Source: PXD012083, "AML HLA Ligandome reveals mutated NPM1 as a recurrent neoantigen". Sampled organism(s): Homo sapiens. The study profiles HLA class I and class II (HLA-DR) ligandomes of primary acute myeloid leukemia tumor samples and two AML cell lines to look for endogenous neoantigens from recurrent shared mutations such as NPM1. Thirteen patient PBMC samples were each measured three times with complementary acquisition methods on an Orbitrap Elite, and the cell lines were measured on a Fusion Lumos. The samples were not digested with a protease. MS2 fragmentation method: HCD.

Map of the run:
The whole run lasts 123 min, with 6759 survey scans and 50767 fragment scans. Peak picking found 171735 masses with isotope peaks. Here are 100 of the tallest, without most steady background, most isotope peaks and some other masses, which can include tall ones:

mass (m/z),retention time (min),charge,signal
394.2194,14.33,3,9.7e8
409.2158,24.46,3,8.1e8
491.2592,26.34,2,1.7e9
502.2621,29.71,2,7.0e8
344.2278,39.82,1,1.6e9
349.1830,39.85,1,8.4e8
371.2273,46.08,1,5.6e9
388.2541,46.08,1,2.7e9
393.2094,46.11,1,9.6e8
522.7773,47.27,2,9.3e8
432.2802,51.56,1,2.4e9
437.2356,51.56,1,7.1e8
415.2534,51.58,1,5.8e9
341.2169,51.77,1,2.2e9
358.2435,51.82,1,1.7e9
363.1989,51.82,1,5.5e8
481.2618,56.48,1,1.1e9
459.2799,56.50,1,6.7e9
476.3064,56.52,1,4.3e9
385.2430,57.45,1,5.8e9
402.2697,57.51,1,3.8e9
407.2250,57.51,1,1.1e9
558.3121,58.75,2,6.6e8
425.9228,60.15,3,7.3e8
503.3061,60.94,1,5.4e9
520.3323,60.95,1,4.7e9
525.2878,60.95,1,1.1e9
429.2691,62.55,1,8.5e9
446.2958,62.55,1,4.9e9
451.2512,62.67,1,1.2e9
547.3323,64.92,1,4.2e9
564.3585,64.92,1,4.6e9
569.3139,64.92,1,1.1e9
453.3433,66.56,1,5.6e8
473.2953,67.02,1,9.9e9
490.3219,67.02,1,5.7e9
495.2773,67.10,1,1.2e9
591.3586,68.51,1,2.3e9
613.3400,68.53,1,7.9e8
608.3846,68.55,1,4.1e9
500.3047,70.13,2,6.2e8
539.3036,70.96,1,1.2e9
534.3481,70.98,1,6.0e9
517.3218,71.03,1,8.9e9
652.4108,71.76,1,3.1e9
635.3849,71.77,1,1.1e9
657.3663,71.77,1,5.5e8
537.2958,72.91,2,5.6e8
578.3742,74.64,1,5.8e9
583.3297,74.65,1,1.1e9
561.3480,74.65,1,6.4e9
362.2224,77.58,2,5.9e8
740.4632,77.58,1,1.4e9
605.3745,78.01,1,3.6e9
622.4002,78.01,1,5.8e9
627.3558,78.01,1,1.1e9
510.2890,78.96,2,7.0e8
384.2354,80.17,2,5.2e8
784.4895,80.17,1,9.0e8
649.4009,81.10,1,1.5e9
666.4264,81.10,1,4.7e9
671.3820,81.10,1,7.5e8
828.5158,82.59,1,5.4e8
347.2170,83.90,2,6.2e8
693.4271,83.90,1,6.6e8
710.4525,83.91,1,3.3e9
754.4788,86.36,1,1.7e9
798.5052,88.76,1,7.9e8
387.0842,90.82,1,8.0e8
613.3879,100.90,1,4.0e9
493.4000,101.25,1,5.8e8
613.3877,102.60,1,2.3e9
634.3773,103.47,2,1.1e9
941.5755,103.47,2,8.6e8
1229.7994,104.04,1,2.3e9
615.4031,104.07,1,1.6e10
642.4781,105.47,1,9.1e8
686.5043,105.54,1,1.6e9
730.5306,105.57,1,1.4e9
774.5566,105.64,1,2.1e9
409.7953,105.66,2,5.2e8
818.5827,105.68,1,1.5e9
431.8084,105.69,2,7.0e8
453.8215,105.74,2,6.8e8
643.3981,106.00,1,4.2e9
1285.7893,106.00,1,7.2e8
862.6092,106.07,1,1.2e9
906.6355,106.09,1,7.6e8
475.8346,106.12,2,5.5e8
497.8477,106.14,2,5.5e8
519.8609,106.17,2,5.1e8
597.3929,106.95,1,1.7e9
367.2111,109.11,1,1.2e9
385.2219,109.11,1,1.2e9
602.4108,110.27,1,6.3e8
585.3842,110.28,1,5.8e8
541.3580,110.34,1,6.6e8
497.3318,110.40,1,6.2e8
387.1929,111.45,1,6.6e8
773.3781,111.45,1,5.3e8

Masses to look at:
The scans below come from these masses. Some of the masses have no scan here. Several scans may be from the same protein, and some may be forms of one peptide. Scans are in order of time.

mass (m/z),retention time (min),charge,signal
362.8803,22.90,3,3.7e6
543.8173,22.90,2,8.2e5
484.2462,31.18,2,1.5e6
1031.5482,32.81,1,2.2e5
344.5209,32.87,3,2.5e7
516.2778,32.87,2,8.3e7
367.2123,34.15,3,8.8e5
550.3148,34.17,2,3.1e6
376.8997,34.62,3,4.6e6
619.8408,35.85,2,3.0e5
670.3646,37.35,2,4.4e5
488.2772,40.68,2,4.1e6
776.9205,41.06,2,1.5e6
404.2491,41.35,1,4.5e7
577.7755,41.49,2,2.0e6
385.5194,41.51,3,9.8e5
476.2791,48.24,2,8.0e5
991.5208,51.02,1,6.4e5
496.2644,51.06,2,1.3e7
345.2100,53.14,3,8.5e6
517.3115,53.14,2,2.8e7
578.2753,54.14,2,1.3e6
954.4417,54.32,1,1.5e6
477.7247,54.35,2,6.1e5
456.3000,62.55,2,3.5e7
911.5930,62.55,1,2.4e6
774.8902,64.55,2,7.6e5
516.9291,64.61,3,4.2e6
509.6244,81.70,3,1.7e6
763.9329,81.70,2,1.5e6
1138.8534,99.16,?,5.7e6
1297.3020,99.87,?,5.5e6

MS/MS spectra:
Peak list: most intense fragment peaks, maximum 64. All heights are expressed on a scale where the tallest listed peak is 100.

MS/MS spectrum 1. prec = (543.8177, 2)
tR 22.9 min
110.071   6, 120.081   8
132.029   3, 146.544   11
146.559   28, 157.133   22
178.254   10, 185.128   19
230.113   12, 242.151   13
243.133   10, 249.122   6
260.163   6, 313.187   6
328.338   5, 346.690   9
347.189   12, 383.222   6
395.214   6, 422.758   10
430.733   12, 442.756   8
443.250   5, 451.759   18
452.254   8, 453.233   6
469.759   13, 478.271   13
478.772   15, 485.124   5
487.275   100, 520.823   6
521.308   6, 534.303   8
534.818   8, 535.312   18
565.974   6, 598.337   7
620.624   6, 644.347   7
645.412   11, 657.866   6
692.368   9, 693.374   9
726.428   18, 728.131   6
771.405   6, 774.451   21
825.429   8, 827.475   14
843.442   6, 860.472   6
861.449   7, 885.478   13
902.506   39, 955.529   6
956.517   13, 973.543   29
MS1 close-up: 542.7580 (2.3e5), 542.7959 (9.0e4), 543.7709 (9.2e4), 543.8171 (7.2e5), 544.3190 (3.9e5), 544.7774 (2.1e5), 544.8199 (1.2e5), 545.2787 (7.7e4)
Annotation: 260.16 -> y2 +QL; 645.41 -> y5 +RKT; 774.45 -> y6 +E; 902.51 -> y7 +Q; 451.76 -> y7 2+; 973.54 -> y8 +A; 487.28 -> y8 2+; 185.13 -> b2 +IA; 313.19 -> b3 +Q; 598.34 -> b5 +ER; 726.43 -> b6 +K; 827.48 -> b7 +T; 955.53 -> b8 +Q; 478.27 -> b8 2+; 242.15 -> y2-H2O; 243.13 -> y2-NH3; 885.48 -> y7-NH3; 442.76 -> y7-H2O 2+; 443.25 -> y7-NH3 2+; 956.52 -> y8-NH3; 469.76 -> b8-NH3 2+; 157.13 -> a2; 534.82 -> parent-H2O 2+; 535.31 -> parent-NH3 2+; 230.11 -> internal-TQ; 478.77 -> b8 2+ 13C
Putative peptide: IAQERKTQL (prob. 99%)
Source protein: RING-type E3 ubiquitin-protein ligase PPIL2 (PPIL2, Q13356)

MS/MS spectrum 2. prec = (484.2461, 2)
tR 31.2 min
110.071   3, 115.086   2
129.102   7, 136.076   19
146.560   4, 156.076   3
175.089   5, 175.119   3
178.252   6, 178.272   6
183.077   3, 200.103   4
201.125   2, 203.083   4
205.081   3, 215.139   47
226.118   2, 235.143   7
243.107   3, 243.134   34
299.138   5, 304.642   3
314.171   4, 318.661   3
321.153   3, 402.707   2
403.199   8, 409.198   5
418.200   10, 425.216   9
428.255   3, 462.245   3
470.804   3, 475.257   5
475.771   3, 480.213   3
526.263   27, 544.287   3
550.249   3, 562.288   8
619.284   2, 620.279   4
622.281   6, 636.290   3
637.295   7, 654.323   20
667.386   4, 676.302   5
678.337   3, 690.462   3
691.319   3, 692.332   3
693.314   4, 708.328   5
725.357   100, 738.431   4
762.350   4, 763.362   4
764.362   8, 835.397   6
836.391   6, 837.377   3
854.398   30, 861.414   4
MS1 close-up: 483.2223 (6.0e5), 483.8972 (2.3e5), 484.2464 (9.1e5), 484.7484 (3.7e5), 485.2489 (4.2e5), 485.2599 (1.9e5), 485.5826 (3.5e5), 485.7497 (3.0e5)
Annotation: 425.22 -> y3 +SRY; 526.26 -> y4 +T; 654.32 -> y5 +Q; 725.36 -> y6 +A; 854.40 -> y7 +E; 243.13 -> b2 +LE; 314.17 -> b3 +A; 321.15 -> y2-NH3; 637.30 -> y5-NH3; 318.66 -> y5-H2O 2+; 708.33 -> y6-NH3; 836.39 -> y7-H2O; 837.38 -> y7-NH3; 215.14 -> a2; 200.10 -> internal-AQ; 136.08 -> Y immonium
Putative peptide: LEAQTSRY (prob. 99%)
Source protein: Eukaryotic translation initiation factor 2-alpha kinase 1 (EIF2AK1, Q9BQI3)

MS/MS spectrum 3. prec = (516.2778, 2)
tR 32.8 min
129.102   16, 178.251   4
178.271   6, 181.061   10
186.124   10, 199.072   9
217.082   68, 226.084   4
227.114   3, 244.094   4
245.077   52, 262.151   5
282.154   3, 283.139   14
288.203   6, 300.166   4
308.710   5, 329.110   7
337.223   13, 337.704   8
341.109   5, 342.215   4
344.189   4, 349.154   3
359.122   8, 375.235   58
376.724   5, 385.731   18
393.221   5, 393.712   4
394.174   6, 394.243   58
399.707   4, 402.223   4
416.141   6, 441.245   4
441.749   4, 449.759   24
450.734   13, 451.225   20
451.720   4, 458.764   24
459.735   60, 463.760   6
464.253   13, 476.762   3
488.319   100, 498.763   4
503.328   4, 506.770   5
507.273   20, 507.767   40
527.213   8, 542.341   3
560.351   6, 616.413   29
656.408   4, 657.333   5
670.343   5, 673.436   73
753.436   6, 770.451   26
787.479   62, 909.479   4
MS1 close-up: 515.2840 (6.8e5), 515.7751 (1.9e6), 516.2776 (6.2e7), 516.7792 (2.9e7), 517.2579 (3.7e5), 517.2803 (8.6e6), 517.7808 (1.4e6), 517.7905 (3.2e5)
Annotation: 288.20 -> y2 +RL; 375.24 -> y3 +S; 488.32 -> y4 +I; 616.41 -> y5 +K; 308.71 -> y5 2+; 673.44 -> y6 +G; 337.22 -> y6 2+; 787.48 -> y7 +N; 394.24 -> y7 2+; 458.76 -> y8 2+ +E; 245.08 -> b2 +DE; 359.12 -> b3 +N; 416.14 -> b4 +G; 450.73 -> b8 2+; 656.41 -> y6-NH3; 770.45 -> y7-NH3; 385.73 -> y7-NH3 2+; 449.76 -> y8-H2O 2+; 341.11 -> b3-H2O; 527.21 -> b5-NH3; 217.08 -> a2; 507.27 -> parent-H2O 2+; 507.77 -> parent-NH3 2+; 186.12 -> internal-GK; 226.08 -> internal-EN-H2O; 244.09 -> internal-EN; 300.17 -> internal-NGK
Putative peptide: DENGKISRL (prob. 99%)
Source protein: Ubiquitin-ribosomal protein eS31 fusion protein (RPS27A, P62979)

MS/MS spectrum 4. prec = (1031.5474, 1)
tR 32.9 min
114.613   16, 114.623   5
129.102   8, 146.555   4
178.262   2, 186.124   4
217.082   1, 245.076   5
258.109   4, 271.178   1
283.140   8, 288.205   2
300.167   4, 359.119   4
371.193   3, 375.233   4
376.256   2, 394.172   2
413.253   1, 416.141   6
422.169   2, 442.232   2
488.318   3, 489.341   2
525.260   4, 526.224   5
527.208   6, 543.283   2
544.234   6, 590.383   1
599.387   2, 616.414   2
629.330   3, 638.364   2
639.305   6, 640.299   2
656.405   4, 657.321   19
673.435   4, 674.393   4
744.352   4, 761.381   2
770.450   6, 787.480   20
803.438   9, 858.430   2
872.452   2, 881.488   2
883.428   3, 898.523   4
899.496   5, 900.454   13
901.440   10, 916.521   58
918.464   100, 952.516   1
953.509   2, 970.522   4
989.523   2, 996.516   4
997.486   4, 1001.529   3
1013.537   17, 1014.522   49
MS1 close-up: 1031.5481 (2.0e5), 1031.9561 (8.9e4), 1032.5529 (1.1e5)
Same neutral mass as scan 3, at another charge and at about the same time. Recurring here: scan 3's b3, b4, y2, y3, y4, y5, y6 and y7.
Annotation: 288.21 -> y2 +RL; 375.23 -> y3 +S; 488.32 -> y4 +I; 616.41 -> y5 +K; 673.44 -> y6 +G; 787.48 -> y7 +N; 916.52 -> y8 +E; 245.08 -> b2 +DE; 359.12 -> b3 +N; 416.14 -> b4 +G; 544.23 -> b5 +K; 657.32 -> b6 +I; 744.35 -> b7 +S; 900.45 -> b8 +R; 599.39 -> y5-NH3; 656.41 -> y6-NH3; 770.45 -> y7-NH3; 899.50 -> y8-NH3; 526.22 -> b5-H2O; 527.21 -> b5-NH3; 639.31 -> b6-H2O; 640.30 -> b6-NH3; 883.43 -> b8-NH3; 217.08 -> a2; 872.45 -> a8; 1013.54 -> parent-H2O; 1014.52 -> parent-NH3; 186.12 -> internal-GK; 300.17 -> internal-NGK; 413.25 -> internal-NGKI
Putative peptide: DENGKISRL (prob. 99%)
Source protein: Ubiquitin-ribosomal protein eS31 fusion protein (RPS27A, P62979)

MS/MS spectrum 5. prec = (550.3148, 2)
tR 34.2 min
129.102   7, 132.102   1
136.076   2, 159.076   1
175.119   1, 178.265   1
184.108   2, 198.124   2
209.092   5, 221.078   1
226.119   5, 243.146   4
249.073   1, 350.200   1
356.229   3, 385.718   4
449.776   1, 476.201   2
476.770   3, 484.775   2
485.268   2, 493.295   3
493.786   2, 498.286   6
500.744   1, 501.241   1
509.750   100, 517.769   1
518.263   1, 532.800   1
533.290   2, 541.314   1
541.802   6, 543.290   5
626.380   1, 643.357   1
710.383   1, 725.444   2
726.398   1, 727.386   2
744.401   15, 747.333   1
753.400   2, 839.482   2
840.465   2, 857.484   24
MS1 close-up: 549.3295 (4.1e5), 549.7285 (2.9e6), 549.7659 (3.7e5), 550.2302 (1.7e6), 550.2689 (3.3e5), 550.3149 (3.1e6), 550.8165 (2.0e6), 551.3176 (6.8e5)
Annotation: 132.10 -> y1 +L; 744.40 -> y6; 857.48 -> y7 +I; 493.30 -> y8 2+ +K; 243.15 -> b2 +NK; 356.23 -> b3 +I; 626.38 -> b5 +NR; 725.44 -> b6 +V; 839.48 -> b7 +N; 484.78 -> b8 2+ +E; 726.40 -> y6-H2O; 727.39 -> y6-NH3; 840.47 -> y7-NH3; 226.12 -> b2-NH3; 541.31 -> parent-H2O 2+; 541.80 -> parent-NH3 2+
Putative peptide: NKINRVNEL (prob. 99%)
Source protein: Aftiphilin (AFTPH, Q6ULP2)

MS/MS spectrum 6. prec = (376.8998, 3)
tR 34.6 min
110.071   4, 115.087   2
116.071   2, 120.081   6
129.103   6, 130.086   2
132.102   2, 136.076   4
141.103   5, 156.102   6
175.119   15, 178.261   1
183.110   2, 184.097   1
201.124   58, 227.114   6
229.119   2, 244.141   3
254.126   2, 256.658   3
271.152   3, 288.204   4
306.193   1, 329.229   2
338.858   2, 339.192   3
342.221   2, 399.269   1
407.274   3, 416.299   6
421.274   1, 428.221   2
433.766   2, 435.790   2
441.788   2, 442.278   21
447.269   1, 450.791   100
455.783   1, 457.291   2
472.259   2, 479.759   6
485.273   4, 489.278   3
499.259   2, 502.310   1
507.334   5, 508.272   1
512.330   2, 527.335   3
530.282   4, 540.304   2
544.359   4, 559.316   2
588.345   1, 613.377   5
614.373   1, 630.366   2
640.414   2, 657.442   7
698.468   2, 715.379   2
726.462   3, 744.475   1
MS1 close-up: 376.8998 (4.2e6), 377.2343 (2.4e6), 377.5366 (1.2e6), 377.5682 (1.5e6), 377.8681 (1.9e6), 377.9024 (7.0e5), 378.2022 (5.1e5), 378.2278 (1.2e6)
Annotation: 175.12 -> y1 +R; 288.20 -> y2 +I; 416.30 -> y3 +K; 544.36 -> y4 +Q; 657.44 -> y5 +I; 329.23 -> y5 2+; 407.27 -> y6 2+ +R; 450.79 -> y7 2+ +S; 507.33 -> y8 2+ +I; 229.12 -> b2 +DI; 399.27 -> y3-NH3; 527.34 -> y4-NH3; 640.41 -> y5-NH3; 441.79 -> y7-H2O 2+; 442.28 -> y7-NH3 2+; 201.12 -> a2; 244.14 -> internal-SR
Putative peptide: DISRIQKIR (prob. 99%)
Source protein: Eukaryotic translation initiation factor 2-alpha kinase 1 (EIF2AK1, Q9BQI3)

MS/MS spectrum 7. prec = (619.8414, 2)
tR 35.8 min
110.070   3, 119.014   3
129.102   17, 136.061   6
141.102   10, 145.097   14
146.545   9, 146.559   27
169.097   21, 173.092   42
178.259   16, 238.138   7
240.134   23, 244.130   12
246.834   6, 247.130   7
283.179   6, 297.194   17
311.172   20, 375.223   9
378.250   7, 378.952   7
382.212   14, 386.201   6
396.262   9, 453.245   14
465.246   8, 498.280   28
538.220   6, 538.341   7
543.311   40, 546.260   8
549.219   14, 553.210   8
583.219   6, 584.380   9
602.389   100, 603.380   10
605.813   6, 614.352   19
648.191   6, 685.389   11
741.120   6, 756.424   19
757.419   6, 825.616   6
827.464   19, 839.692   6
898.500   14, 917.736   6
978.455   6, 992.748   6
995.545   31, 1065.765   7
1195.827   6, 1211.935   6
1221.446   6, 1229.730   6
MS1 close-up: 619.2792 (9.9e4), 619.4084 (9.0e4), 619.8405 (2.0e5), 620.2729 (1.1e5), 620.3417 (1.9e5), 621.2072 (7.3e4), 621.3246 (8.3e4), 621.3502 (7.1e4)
Annotation: 247.13 -> y2 +VE; 375.22 -> y3 +K; 543.31 -> y5 +PA; 614.35 -> y6 +A; 685.39 -> y7 +A; 756.42 -> y8 +A; 827.46 -> y9 +A; 898.50 -> y10 +A; 995.55 -> y11 +P; 498.28 -> y11 2+; 173.09 -> b2 +TA; 244.13 -> b3 +A; 465.25 -> b6-H2O; 145.10 -> a2; 240.13 -> internal-AAP; 297.19 -> internal-PAK; 311.17 -> internal-AAPA; 382.21 -> internal-PAAAA; 396.26 -> internal-PAKV; 453.25 -> internal-PAAAAA
Putative peptide: TAAPAAAAAPAKVE (prob. 99%)
Source protein: Large ribosomal subunit protein uL10 (RPLP0, P05388) (or a close relative)

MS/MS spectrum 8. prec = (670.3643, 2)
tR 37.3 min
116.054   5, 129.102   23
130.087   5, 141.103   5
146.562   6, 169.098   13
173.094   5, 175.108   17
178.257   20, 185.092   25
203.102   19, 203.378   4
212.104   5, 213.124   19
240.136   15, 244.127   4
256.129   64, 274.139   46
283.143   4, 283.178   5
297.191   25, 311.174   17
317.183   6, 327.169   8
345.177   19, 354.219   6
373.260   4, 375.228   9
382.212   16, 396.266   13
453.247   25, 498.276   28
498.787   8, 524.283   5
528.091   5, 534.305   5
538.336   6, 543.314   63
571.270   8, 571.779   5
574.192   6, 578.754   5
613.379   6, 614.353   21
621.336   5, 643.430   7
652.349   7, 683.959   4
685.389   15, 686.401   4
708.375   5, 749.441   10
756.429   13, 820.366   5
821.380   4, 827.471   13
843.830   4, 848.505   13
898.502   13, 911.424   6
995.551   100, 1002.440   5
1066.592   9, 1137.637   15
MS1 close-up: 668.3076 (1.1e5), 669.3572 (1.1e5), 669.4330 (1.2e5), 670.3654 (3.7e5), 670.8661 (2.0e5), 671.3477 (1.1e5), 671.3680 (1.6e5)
Compared with scan 7, the neutral mass is about 101.05 Da heavier. The peaks in common include scan 7's y5, y6, y7, y8, y9, y10, y11 and y11 2+. Moved by the same mass: scan 7's b2 to 274.14 (b3 here), b3 to 345.18 (b4 here).
Annotation: 375.23 -> y3 +KVE; 543.31 -> y5 +PA; 614.35 -> y6 +A; 685.39 -> y7 +A; 756.43 -> y8 +A; 827.47 -> y9 +A; 898.50 -> y10 +A; 995.55 -> y11 +P; 498.28 -> y11 2+; 1066.59 -> y12 +A; 1137.64 -> y13 +A; 203.10 -> b2 +TT; 274.14 -> b3 +A; 345.18 -> b4 +A; 185.09 -> b2-H2O; 256.13 -> b3-H2O; 327.17 -> b4-H2O; 708.38 -> b9-H2O; 175.11 -> a2; 317.18 -> a4; 141.10 -> internal-AP-CO; 169.10 -> internal-AP; 173.09 -> internal-TA; 240.14 -> internal-AAP; 297.19 -> internal-PAK; 311.17 -> internal-AAPA; 382.21 -> internal-PAAAA; 453.25 -> internal-PAAAAA
Putative peptide: TTAAPAAAAAPAKVE (prob. 99%)
Source protein: Large ribosomal subunit protein uL10 (RPLP0, P05388) (or a close relative)

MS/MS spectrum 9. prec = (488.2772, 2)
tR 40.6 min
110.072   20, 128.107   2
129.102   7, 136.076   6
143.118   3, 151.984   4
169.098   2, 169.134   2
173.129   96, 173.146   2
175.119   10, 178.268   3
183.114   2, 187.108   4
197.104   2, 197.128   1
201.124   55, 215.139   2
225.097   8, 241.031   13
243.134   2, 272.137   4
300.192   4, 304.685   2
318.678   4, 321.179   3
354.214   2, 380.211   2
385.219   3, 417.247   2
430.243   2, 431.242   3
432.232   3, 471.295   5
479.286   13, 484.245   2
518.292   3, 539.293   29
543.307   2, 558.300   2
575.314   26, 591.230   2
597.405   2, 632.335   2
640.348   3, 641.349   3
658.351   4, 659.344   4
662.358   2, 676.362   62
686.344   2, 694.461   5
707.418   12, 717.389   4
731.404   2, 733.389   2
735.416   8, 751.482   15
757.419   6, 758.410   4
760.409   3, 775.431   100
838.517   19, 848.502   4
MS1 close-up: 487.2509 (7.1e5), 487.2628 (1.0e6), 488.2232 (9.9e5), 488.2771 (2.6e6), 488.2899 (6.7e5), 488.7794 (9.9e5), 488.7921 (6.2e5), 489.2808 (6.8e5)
Annotation: 175.12 -> y1 +R; 417.25 -> y3 +LE; 518.29 -> y4 +T; 575.31 -> y5 +G; 676.36 -> y6 +T; 775.43 -> y7 +V; 201.12 -> b2 +TV; 300.19 -> b3 +V; 658.35 -> y6-H2O; 757.42 -> y7-H2O; 758.41 -> y7-NH3; 183.11 -> b2-H2O; 173.13 -> a2; 197.13 -> internal-TL-H2O; 215.14 -> internal-TL; 243.13 -> internal-LE
Putative peptide: TVVTGTLER (prob. 99%)
Source protein: Elongation factor Tu, mitochondrial (TUFM, P49411)

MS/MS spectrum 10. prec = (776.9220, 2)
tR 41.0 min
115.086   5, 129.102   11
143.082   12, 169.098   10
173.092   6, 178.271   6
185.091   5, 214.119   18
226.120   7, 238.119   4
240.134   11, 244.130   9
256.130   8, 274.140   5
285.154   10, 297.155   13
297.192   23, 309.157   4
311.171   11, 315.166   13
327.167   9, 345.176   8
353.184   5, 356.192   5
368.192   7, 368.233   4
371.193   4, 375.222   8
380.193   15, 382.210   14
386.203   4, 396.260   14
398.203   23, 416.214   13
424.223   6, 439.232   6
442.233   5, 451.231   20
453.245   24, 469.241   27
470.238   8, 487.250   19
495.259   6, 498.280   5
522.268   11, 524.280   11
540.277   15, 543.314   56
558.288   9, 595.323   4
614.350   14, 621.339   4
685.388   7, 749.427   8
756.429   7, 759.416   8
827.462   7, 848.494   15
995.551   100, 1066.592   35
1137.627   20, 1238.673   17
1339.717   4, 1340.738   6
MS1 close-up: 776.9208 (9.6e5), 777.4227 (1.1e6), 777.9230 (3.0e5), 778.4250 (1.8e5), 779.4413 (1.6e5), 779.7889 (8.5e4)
Against scan 8, the neutral mass is about 213.12 Da heavier. Shared peaks include that scan's y6, y7, y8, y9, y11, y11 2+, y12 and y13. Shifted by that mass: scan 8's b2 to 416.21 (b5 here), b3 to 487.25 (b6 here), b4 to 558.29 (b7 here).
Annotation: 375.22 -> y3 +KVE; 543.31 -> y5 +PA; 614.35 -> y6 +A; 685.39 -> y7 +A; 756.43 -> y8 +A; 827.46 -> y9 +A; 995.55 -> y11 +PA; 498.28 -> y11 2+; 1066.59 -> y12 +A; 1137.63 -> y13 +A; 1238.67 -> y14 +T; 1339.72 -> y15 +T; 143.08 -> b2 +AA; 214.12 -> b3 +A; 315.17 -> b4 +T; 416.21 -> b5 +T; 487.25 -> b6 +A; 558.29 -> b7 +A; 297.16 -> b4-H2O; 398.20 -> b5-H2O; 469.24 -> b6-H2O; 540.28 -> b7-H2O; 115.09 -> a2; 169.10 -> internal-AP; 173.09 -> internal-AT; 226.12 -> internal-AAT-H2O; 240.13 -> internal-AAP; 244.13 -> internal-AAT; 256.13 -> internal-ATT-H2O; 274.14 -> internal-ATT; 285.15 -> internal-AAAA; 297.19 -> internal-PAK; 311.17 -> internal-AAPA; 345.18 -> internal-AATT; 382.21 -> internal-PAAAA; 396.26 -> internal-PAKV; 453.25 -> internal-PAAAAA
Putative peptide: AAATTAAPAAAAAPAKVE (prob. 99%)
Source protein: Large ribosomal subunit protein uL10 (RPLP0, P05388)

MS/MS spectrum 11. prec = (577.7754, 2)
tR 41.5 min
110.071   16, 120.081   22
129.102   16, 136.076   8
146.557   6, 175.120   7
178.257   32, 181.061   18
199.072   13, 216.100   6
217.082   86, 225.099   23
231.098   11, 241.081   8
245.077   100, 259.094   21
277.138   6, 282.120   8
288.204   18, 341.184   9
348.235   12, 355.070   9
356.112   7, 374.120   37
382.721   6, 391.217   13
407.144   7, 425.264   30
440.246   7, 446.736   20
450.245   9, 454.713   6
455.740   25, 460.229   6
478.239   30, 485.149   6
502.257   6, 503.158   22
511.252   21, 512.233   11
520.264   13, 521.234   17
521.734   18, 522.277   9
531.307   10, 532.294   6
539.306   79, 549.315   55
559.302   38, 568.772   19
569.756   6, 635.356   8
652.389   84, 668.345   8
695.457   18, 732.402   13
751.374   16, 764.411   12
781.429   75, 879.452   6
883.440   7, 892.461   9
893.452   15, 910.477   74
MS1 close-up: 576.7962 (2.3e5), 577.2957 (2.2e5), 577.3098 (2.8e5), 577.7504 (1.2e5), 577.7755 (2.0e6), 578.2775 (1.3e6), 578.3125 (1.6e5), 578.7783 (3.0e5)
Annotation: 288.20 -> y2 +RL; 425.26 -> y3 +H; 539.31 -> y4 +N; 652.39 -> y5 +L; 781.43 -> y6 +E; 391.22 -> y6 2+; 910.48 -> y7 +E; 455.74 -> y7 2+; 520.26 -> y8 2+ +E; 245.08 -> b2 +DE; 374.12 -> b3 +E; 503.16 -> b4 +E; 512.23 -> b8 2+; 522.28 -> y4-NH3; 635.36 -> y5-NH3; 764.41 -> y6-NH3; 892.46 -> y7-H2O; 893.45 -> y7-NH3; 446.74 -> y7-H2O 2+; 511.25 -> y8-H2O 2+; 356.11 -> b3-H2O; 485.15 -> b4-H2O; 217.08 -> a2; 568.77 -> parent-H2O 2+; 231.10 -> internal-EE-CO; 241.08 -> internal-EE-H2O; 259.09 -> internal-EE; 110.07 -> H immonium
Putative peptide: DEEELNHRL (prob. 99%)
Source protein: Poly(A) polymerase gamma (PAPOLG, Q9BWT3)

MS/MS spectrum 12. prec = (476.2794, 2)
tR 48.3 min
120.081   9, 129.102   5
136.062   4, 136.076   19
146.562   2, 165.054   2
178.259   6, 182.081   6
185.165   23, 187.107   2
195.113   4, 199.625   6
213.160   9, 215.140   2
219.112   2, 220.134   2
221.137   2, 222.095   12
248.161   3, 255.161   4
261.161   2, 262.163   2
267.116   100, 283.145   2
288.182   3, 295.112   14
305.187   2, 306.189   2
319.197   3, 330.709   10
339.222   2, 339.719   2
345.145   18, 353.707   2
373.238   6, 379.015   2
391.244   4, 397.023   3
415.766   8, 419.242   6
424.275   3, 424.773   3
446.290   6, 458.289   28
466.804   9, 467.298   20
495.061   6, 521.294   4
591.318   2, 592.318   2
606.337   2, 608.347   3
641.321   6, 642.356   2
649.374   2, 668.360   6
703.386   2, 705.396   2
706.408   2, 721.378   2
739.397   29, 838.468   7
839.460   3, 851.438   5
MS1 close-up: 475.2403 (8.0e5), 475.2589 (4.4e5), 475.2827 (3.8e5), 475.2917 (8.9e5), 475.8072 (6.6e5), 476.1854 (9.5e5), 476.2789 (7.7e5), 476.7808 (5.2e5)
Annotation: 248.16 -> y2 +TK; 319.20 -> y3 +A; 521.29 -> y5 +TT; 668.36 -> y6 +F; 739.40 -> y7 +A; 838.47 -> y8 +V; 213.16 -> b2 +IV; 129.10 -> y1-H2O; 185.17 -> a2; 120.08 -> F immonium
Putative peptide: IVAFTTATK (prob. 98%)
Source protein: Dolichyl-phosphate beta-glucosyltransferase (ALG5, Q9Y673)

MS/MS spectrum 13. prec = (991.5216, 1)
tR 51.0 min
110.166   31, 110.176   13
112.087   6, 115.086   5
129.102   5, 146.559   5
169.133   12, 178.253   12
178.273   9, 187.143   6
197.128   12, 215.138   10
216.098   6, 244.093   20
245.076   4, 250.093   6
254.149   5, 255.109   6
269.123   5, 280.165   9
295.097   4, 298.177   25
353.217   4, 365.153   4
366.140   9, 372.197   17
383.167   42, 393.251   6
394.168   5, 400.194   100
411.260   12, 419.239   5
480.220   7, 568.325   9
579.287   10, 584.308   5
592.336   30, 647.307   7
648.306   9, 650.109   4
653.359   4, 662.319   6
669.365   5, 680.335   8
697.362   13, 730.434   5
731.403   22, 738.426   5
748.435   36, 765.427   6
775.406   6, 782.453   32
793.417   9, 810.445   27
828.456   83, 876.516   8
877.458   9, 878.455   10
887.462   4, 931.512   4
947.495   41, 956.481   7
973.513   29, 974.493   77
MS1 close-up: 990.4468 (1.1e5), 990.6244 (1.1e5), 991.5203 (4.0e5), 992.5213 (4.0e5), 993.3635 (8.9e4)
Annotation: 592.34 -> y5; 748.44 -> y6 +R; 244.09 -> b2 +NE; 400.19 -> b3 +R; 697.36 -> b6 +PVT; 810.45 -> b7 +L; 731.40 -> y6-NH3; 480.22 -> b4-NH3; 579.29 -> b5-NH3; 680.34 -> b6-NH3; 793.42 -> b7-NH3; 216.10 -> a2; 372.20 -> a3; 669.37 -> a6; 782.45 -> a7; 973.51 -> parent-H2O; 974.49 -> parent-NH3; 169.13 -> internal-PV-CO; 187.14 -> internal-TL-CO; 197.13 -> internal-PV; 215.14 -> internal-TL; 280.17 -> internal-PVT-H2O; 298.18 -> internal-PVT; 411.26 -> internal-PVTL; 112.09 -> R-NH3 immonium
Putative peptide: NERPVTLY (prob. 98%)
Source protein: YEATS domain-containing protein 4 (YEATS4, O95619)

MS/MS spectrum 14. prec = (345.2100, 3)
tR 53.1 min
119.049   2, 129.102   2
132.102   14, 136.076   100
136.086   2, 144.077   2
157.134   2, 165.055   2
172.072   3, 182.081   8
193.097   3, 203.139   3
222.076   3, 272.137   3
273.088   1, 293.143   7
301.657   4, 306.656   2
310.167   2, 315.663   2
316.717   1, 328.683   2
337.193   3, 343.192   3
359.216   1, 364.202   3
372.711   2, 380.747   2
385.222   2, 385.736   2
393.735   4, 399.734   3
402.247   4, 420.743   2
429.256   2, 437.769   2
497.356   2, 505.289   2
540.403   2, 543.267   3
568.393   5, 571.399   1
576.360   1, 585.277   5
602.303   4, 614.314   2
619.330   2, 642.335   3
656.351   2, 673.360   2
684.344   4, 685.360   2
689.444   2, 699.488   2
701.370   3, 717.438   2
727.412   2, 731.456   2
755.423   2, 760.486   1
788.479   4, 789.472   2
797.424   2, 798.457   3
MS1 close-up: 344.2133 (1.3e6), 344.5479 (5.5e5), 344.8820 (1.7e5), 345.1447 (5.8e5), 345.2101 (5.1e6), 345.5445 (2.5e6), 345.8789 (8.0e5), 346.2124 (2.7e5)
Annotation: 132.10 -> y1 +L; 203.14 -> y2 +A; 571.40 -> y5 +RVL; 699.49 -> y6 +K; 172.07 -> b2 +NG; 619.33 -> b5 +YKR; 310.17 -> b5 2+; 602.30 -> b5-NH3; 301.66 -> b5-NH3 2+; 701.37 -> b6-NH3; 144.08 -> a2; 497.36 -> internal-KRVL; 505.29 -> internal-GYKR; 136.08 -> Y immonium
Putative peptide: NGYKRVLAL (prob. 98%)
Source protein: Large ribosomal subunit protein uL10 (RPLP0, P05388) (or a close relative)

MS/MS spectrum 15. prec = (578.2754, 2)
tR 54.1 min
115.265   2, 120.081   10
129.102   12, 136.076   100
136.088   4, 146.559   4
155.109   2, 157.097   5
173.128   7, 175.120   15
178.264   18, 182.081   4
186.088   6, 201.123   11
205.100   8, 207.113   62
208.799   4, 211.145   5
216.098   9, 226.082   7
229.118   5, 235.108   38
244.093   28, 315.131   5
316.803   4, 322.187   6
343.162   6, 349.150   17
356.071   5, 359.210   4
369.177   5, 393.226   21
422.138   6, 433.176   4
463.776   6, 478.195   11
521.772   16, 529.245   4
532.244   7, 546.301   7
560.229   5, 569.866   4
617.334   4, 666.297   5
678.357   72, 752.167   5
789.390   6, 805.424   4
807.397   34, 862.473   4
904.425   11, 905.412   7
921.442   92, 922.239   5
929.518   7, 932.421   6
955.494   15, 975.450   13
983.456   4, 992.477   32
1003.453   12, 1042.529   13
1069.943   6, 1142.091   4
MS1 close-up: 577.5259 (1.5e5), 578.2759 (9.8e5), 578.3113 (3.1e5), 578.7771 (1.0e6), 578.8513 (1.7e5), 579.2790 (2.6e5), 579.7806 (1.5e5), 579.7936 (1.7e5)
Annotation: 175.12 -> y1 +R; 322.19 -> y2 +F; 393.23 -> y3 +A; 678.36 -> y6 +VGE; 807.40 -> y7 +E; 921.44 -> y8 +N; 992.48 -> y9 +A; 235.11 -> b2 +YA; 349.15 -> b3 +N; 478.20 -> b4 +E; 789.39 -> y7-H2O; 904.43 -> y8-NH3; 975.45 -> y9-NH3; 560.23 -> b5-NH3; 207.11 -> a2; 129.10 -> internal-VG-CO; 157.10 -> internal-VG; 186.09 -> internal-AN; 201.12 -> internal-EV-CO; 216.10 -> internal-NE-CO; 226.08 -> internal-NE-H2O; 229.12 -> internal-EV; 244.09 -> internal-NE; 315.13 -> internal-ANE; 343.16 -> internal-NEV; 120.08 -> F immonium; 136.08 -> Y immonium
Putative peptide: YANEVGEAFR (prob. 99%)
Source protein: Mitochondrial fission process protein 1 (MTFP1, Q9UDX5)

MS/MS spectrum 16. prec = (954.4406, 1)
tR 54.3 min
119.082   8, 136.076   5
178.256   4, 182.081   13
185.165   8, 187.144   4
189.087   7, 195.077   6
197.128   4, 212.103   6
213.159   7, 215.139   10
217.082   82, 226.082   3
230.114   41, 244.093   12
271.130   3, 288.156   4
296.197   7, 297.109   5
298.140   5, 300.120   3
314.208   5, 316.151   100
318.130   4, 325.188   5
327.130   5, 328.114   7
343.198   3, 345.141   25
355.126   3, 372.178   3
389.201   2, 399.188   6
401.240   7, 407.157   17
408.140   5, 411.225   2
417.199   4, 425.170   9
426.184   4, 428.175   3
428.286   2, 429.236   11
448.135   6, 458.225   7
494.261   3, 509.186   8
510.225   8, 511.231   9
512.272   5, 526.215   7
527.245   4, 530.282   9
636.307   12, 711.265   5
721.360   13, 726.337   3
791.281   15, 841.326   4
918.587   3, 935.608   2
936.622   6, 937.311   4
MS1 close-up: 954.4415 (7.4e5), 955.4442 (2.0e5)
Annotation: 182.08 -> y1 +Y; 297.11 -> y2 +D; 425.17 -> y3 +Q; 526.22 -> y4 +T; 217.08 -> b2 +SE; 316.15 -> b3 +V; 429.24 -> b4 +I; 530.28 -> b5 +T; 407.16 -> y3-H2O; 509.19 -> y4-NH3; 411.23 -> b4-H2O; 512.27 -> b5-H2O; 189.09 -> a2; 288.16 -> a3; 401.24 -> a4; 185.17 -> internal-VI-CO; 187.14 -> internal-IT-CO; 197.13 -> internal-IT-H2O; 212.10 -> internal-TQ-H2O; 213.16 -> internal-VI; 215.14 -> internal-IT; 230.11 -> internal-TQ; 244.09 -> internal-QD; 296.20 -> internal-VIT-H2O; 314.21 -> internal-VIT; 325.19 -> internal-ITQ-H2O; 327.13 -> internal-TQD-H2O; 343.20 -> internal-ITQ; 345.14 -> internal-TQD; 458.23 -> internal-ITQD; 136.08 -> Y immonium
Putative peptide: SEVITQDY (prob. 99%)
Source protein: Nuclear receptor corepressor 2 (NCOR2, Q9Y618)

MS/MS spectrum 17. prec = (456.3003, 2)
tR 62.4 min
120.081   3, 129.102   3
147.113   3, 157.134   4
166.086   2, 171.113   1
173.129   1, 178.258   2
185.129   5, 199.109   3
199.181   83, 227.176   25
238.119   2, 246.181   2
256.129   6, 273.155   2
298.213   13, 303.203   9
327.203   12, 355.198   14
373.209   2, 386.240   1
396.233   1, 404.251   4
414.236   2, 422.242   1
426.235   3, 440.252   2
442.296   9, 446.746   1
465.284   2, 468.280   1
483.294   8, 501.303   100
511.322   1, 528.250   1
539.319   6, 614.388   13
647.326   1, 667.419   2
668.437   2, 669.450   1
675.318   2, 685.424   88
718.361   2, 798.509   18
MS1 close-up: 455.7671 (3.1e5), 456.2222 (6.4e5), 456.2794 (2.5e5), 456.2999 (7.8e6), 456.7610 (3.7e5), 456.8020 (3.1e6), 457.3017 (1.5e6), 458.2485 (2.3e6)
Annotation: 147.11 -> y1 +K; 246.18 -> y2 +V; 303.20 -> y3 +G; 404.25 -> y4 +T; 501.30 -> y5 +P; 614.39 -> y6 +I; 685.42 -> y7 +A; 798.51 -> y8 +I; 227.18 -> b2 +II; 298.21 -> b3 +A; 129.10 -> y1-H2O; 386.24 -> y4-H2O; 483.29 -> y5-H2O; 667.42 -> y7-H2O; 199.18 -> a2; 157.13 -> internal-IA-CO; 171.11 -> internal-PT-CO; 185.13 -> internal-IA; 199.11 -> internal-PT; 238.12 -> internal-PTG-H2O; 256.13 -> internal-PTG; 355.20 -> internal-PTGV
Putative peptide: IIAIPTGVK (prob. 99%)
Source protein: Cytochrome c oxidase subunit 1 (MT-CO1, P00395)

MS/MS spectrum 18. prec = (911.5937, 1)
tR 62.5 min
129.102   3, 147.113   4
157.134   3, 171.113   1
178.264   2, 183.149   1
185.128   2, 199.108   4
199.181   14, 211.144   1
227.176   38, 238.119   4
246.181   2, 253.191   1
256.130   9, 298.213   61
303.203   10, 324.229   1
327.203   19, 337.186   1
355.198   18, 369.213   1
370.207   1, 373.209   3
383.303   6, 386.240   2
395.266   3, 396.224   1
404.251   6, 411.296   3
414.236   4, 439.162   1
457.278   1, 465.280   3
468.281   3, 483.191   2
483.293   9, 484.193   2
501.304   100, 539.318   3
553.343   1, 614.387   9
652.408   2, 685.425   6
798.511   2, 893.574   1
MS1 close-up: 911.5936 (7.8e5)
The same neutral mass as scan 17, at another charge and at about the same time. The peaks in common include scan 17's y1, y2, y3, y4, y5, y6, y7 and y8.
Annotation: 147.11 -> y1 +K; 246.18 -> y2 +V; 303.20 -> y3 +G; 404.25 -> y4 +T; 501.30 -> y5 +P; 614.39 -> y6 +I; 685.43 -> y7 +A; 798.51 -> y8 +I; 227.18 -> b2 +II; 298.21 -> b3 +A; 411.30 -> b4 +I; 129.10 -> y1-H2O; 386.24 -> y4-H2O; 483.29 -> y5-H2O; 199.18 -> a2; 383.30 -> a4; 893.57 -> parent-H2O; 157.13 -> internal-IA-CO; 171.11 -> internal-PT-CO; 183.15 -> internal-IP-CO; 185.13 -> internal-IA; 199.11 -> internal-PT; 211.14 -> internal-IP; 238.12 -> internal-PTG-H2O; 256.13 -> internal-PTG; 355.20 -> internal-PTGV; 369.21 -> internal-IPTG; 395.27 -> internal-IAIP
Putative peptide: IIAIPTGVK (prob. 99%)
Source protein: Cytochrome c oxidase subunit 1 (MT-CO1, P00395)

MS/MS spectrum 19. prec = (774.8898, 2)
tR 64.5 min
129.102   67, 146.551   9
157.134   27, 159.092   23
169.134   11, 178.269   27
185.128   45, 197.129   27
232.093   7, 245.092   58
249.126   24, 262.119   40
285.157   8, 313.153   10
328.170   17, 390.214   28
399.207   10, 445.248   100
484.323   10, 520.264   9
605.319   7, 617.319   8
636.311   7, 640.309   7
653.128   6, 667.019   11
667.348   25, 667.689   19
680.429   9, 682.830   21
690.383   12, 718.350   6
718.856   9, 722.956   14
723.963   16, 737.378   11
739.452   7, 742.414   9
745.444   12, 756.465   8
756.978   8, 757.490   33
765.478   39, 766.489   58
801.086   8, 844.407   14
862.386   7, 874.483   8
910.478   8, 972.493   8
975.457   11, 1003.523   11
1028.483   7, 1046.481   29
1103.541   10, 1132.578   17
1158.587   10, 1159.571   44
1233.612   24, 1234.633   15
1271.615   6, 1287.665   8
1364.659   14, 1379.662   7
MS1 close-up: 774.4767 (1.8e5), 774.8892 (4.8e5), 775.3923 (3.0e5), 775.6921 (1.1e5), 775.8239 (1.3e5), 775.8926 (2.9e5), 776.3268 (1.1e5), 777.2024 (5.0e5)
Annotation: 262.12 -> y2 +WG; 390.21 -> y3 +K; 745.44 -> y6 +KNI; 874.48 -> y7 +E; 1003.52 -> y8 +E; 1132.58 -> y9 +E; 1233.61 -> y10 +T; 617.32 -> y10 2+; 1364.66 -> y11 +M; 682.83 -> y11 2+; 718.35 -> y12 2+ +A; 185.13 -> b2 +LA; 1046.48 -> b9; 1159.57 -> b10 +I; 1287.67 -> b11 +K; 737.38 -> b12 2+ +W; 399.21 -> b4-H2O; 1028.48 -> b9-H2O; 157.13 -> a2; 484.32 -> internal-KNIK; 159.09 -> W immonium; 718.86 -> y12 2+ 13C
Putative peptide: LAMTEEEKNIKWG (prob. 99%)
Source protein: Elongation factor Tu, mitochondrial (TUFM, P49411)

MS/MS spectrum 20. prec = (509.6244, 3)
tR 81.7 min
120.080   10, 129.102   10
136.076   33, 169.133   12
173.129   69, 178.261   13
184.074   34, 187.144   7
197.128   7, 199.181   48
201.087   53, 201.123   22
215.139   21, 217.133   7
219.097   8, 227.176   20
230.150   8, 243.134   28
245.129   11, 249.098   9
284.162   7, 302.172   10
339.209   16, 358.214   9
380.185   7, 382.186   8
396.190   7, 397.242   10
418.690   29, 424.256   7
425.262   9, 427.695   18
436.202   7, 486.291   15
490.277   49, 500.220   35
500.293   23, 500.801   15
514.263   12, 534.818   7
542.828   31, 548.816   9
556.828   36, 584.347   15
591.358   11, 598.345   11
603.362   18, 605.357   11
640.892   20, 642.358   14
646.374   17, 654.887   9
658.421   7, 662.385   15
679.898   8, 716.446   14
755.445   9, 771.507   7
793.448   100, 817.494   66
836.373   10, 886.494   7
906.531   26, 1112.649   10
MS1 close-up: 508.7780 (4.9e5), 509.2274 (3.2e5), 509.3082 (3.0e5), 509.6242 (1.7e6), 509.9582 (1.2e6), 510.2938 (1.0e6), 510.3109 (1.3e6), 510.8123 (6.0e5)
Annotation: 219.10 -> y2 +EA; 514.26 -> b4; 642.36 -> b5 +K; 500.29 -> b8 2+ +PFL; 1112.65 -> b9 +L; 556.83 -> b9 2+; 605.36 -> b10 2+ +P; 654.89 -> b11 2+ +V; 201.09 -> y2-H2O; 646.37 -> b11-NH3 2+; 120.08 -> F immonium
Putative peptide: RDLEKPFLLPVEA (prob. 99%)
Source protein: Elongation factor Tu, mitochondrial (TUFM, P49411)

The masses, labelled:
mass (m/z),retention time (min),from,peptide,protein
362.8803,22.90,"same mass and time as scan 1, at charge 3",IAQERKTQL,PPIL2
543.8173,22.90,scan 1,IAQERKTQL,PPIL2
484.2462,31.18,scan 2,LEAQTSRY,EIF2AK1
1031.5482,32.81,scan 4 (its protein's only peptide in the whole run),DENGKISRL,RPS27A (rests on one peptide)
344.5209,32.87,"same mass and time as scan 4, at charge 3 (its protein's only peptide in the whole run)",DENGKISRL,RPS27A (rests on one peptide)
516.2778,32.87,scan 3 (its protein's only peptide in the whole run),DENGKISRL,RPS27A (rests on one peptide)
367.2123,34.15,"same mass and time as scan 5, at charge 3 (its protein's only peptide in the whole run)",NKINRVNEL,AFTPH (rests on one peptide)
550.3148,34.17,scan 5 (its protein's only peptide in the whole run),NKINRVNEL,AFTPH (rests on one peptide)
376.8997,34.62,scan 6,DISRIQKIR,EIF2AK1
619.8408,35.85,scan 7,TAAPAAAAAPAKVE,RPLP0 (or a close relative)
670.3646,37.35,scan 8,TTAAPAAAAAPAKVE,RPLP0 (or a close relative)
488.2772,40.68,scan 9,TVVTGTLER,TUFM
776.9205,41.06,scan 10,AAATTAAPAAAAAPAKVE,RPLP0
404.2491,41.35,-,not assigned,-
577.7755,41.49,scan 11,DEEELNHRL,PAPOLG
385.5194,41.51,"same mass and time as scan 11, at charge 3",DEEELNHRL,PAPOLG
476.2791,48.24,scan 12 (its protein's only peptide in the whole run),IVAFTTATK,ALG5 (rests on one peptide)
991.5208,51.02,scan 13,NERPVTLY,YEATS4
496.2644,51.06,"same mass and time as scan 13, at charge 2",NERPVTLY,YEATS4
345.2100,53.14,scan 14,NGYKRVLAL,RPLP0 (or a close relative)
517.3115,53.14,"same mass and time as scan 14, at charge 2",NGYKRVLAL,RPLP0 (or a close relative)
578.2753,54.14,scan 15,YANEVGEAFR,MTFP1
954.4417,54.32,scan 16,SEVITQDY,NCOR2
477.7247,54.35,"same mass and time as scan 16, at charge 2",SEVITQDY,NCOR2
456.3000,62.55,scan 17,IIAIPTGVK,MT-CO1
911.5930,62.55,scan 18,IIAIPTGVK,MT-CO1
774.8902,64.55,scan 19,LAMTEEEKNIKWG,TUFM
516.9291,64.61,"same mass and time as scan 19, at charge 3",LAMTEEEKNIKWG,TUFM
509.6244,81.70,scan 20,RDLEKPFLLPVEA,TUFM
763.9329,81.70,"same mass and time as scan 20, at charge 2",RDLEKPFLLPVEA,TUFM
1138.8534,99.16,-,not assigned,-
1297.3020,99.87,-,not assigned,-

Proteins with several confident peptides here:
- Scans 2 and 6: 2 peptides of Eukaryotic translation initiation factor 2-alpha kinase 1 (EIF2AK1, Q9BQI3). These scans cover residues 142-150 and 156-163 of its 630 residues.
- Scans 7, 8, 10 and 14: 4 peptides of Large ribosomal subunit protein uL10 (RPLP0, P05388). These scans cover residues 243-251 and 282-299 of its 317 residues. 3 of the peptides could also come from a close relative.
- Scans 9, 19 and 20: 3 peptides of Elongation factor Tu, mitochondrial (TUFM, P49411). These scans cover residues 255-267, 276-284 and 443-455 of its 455 residues.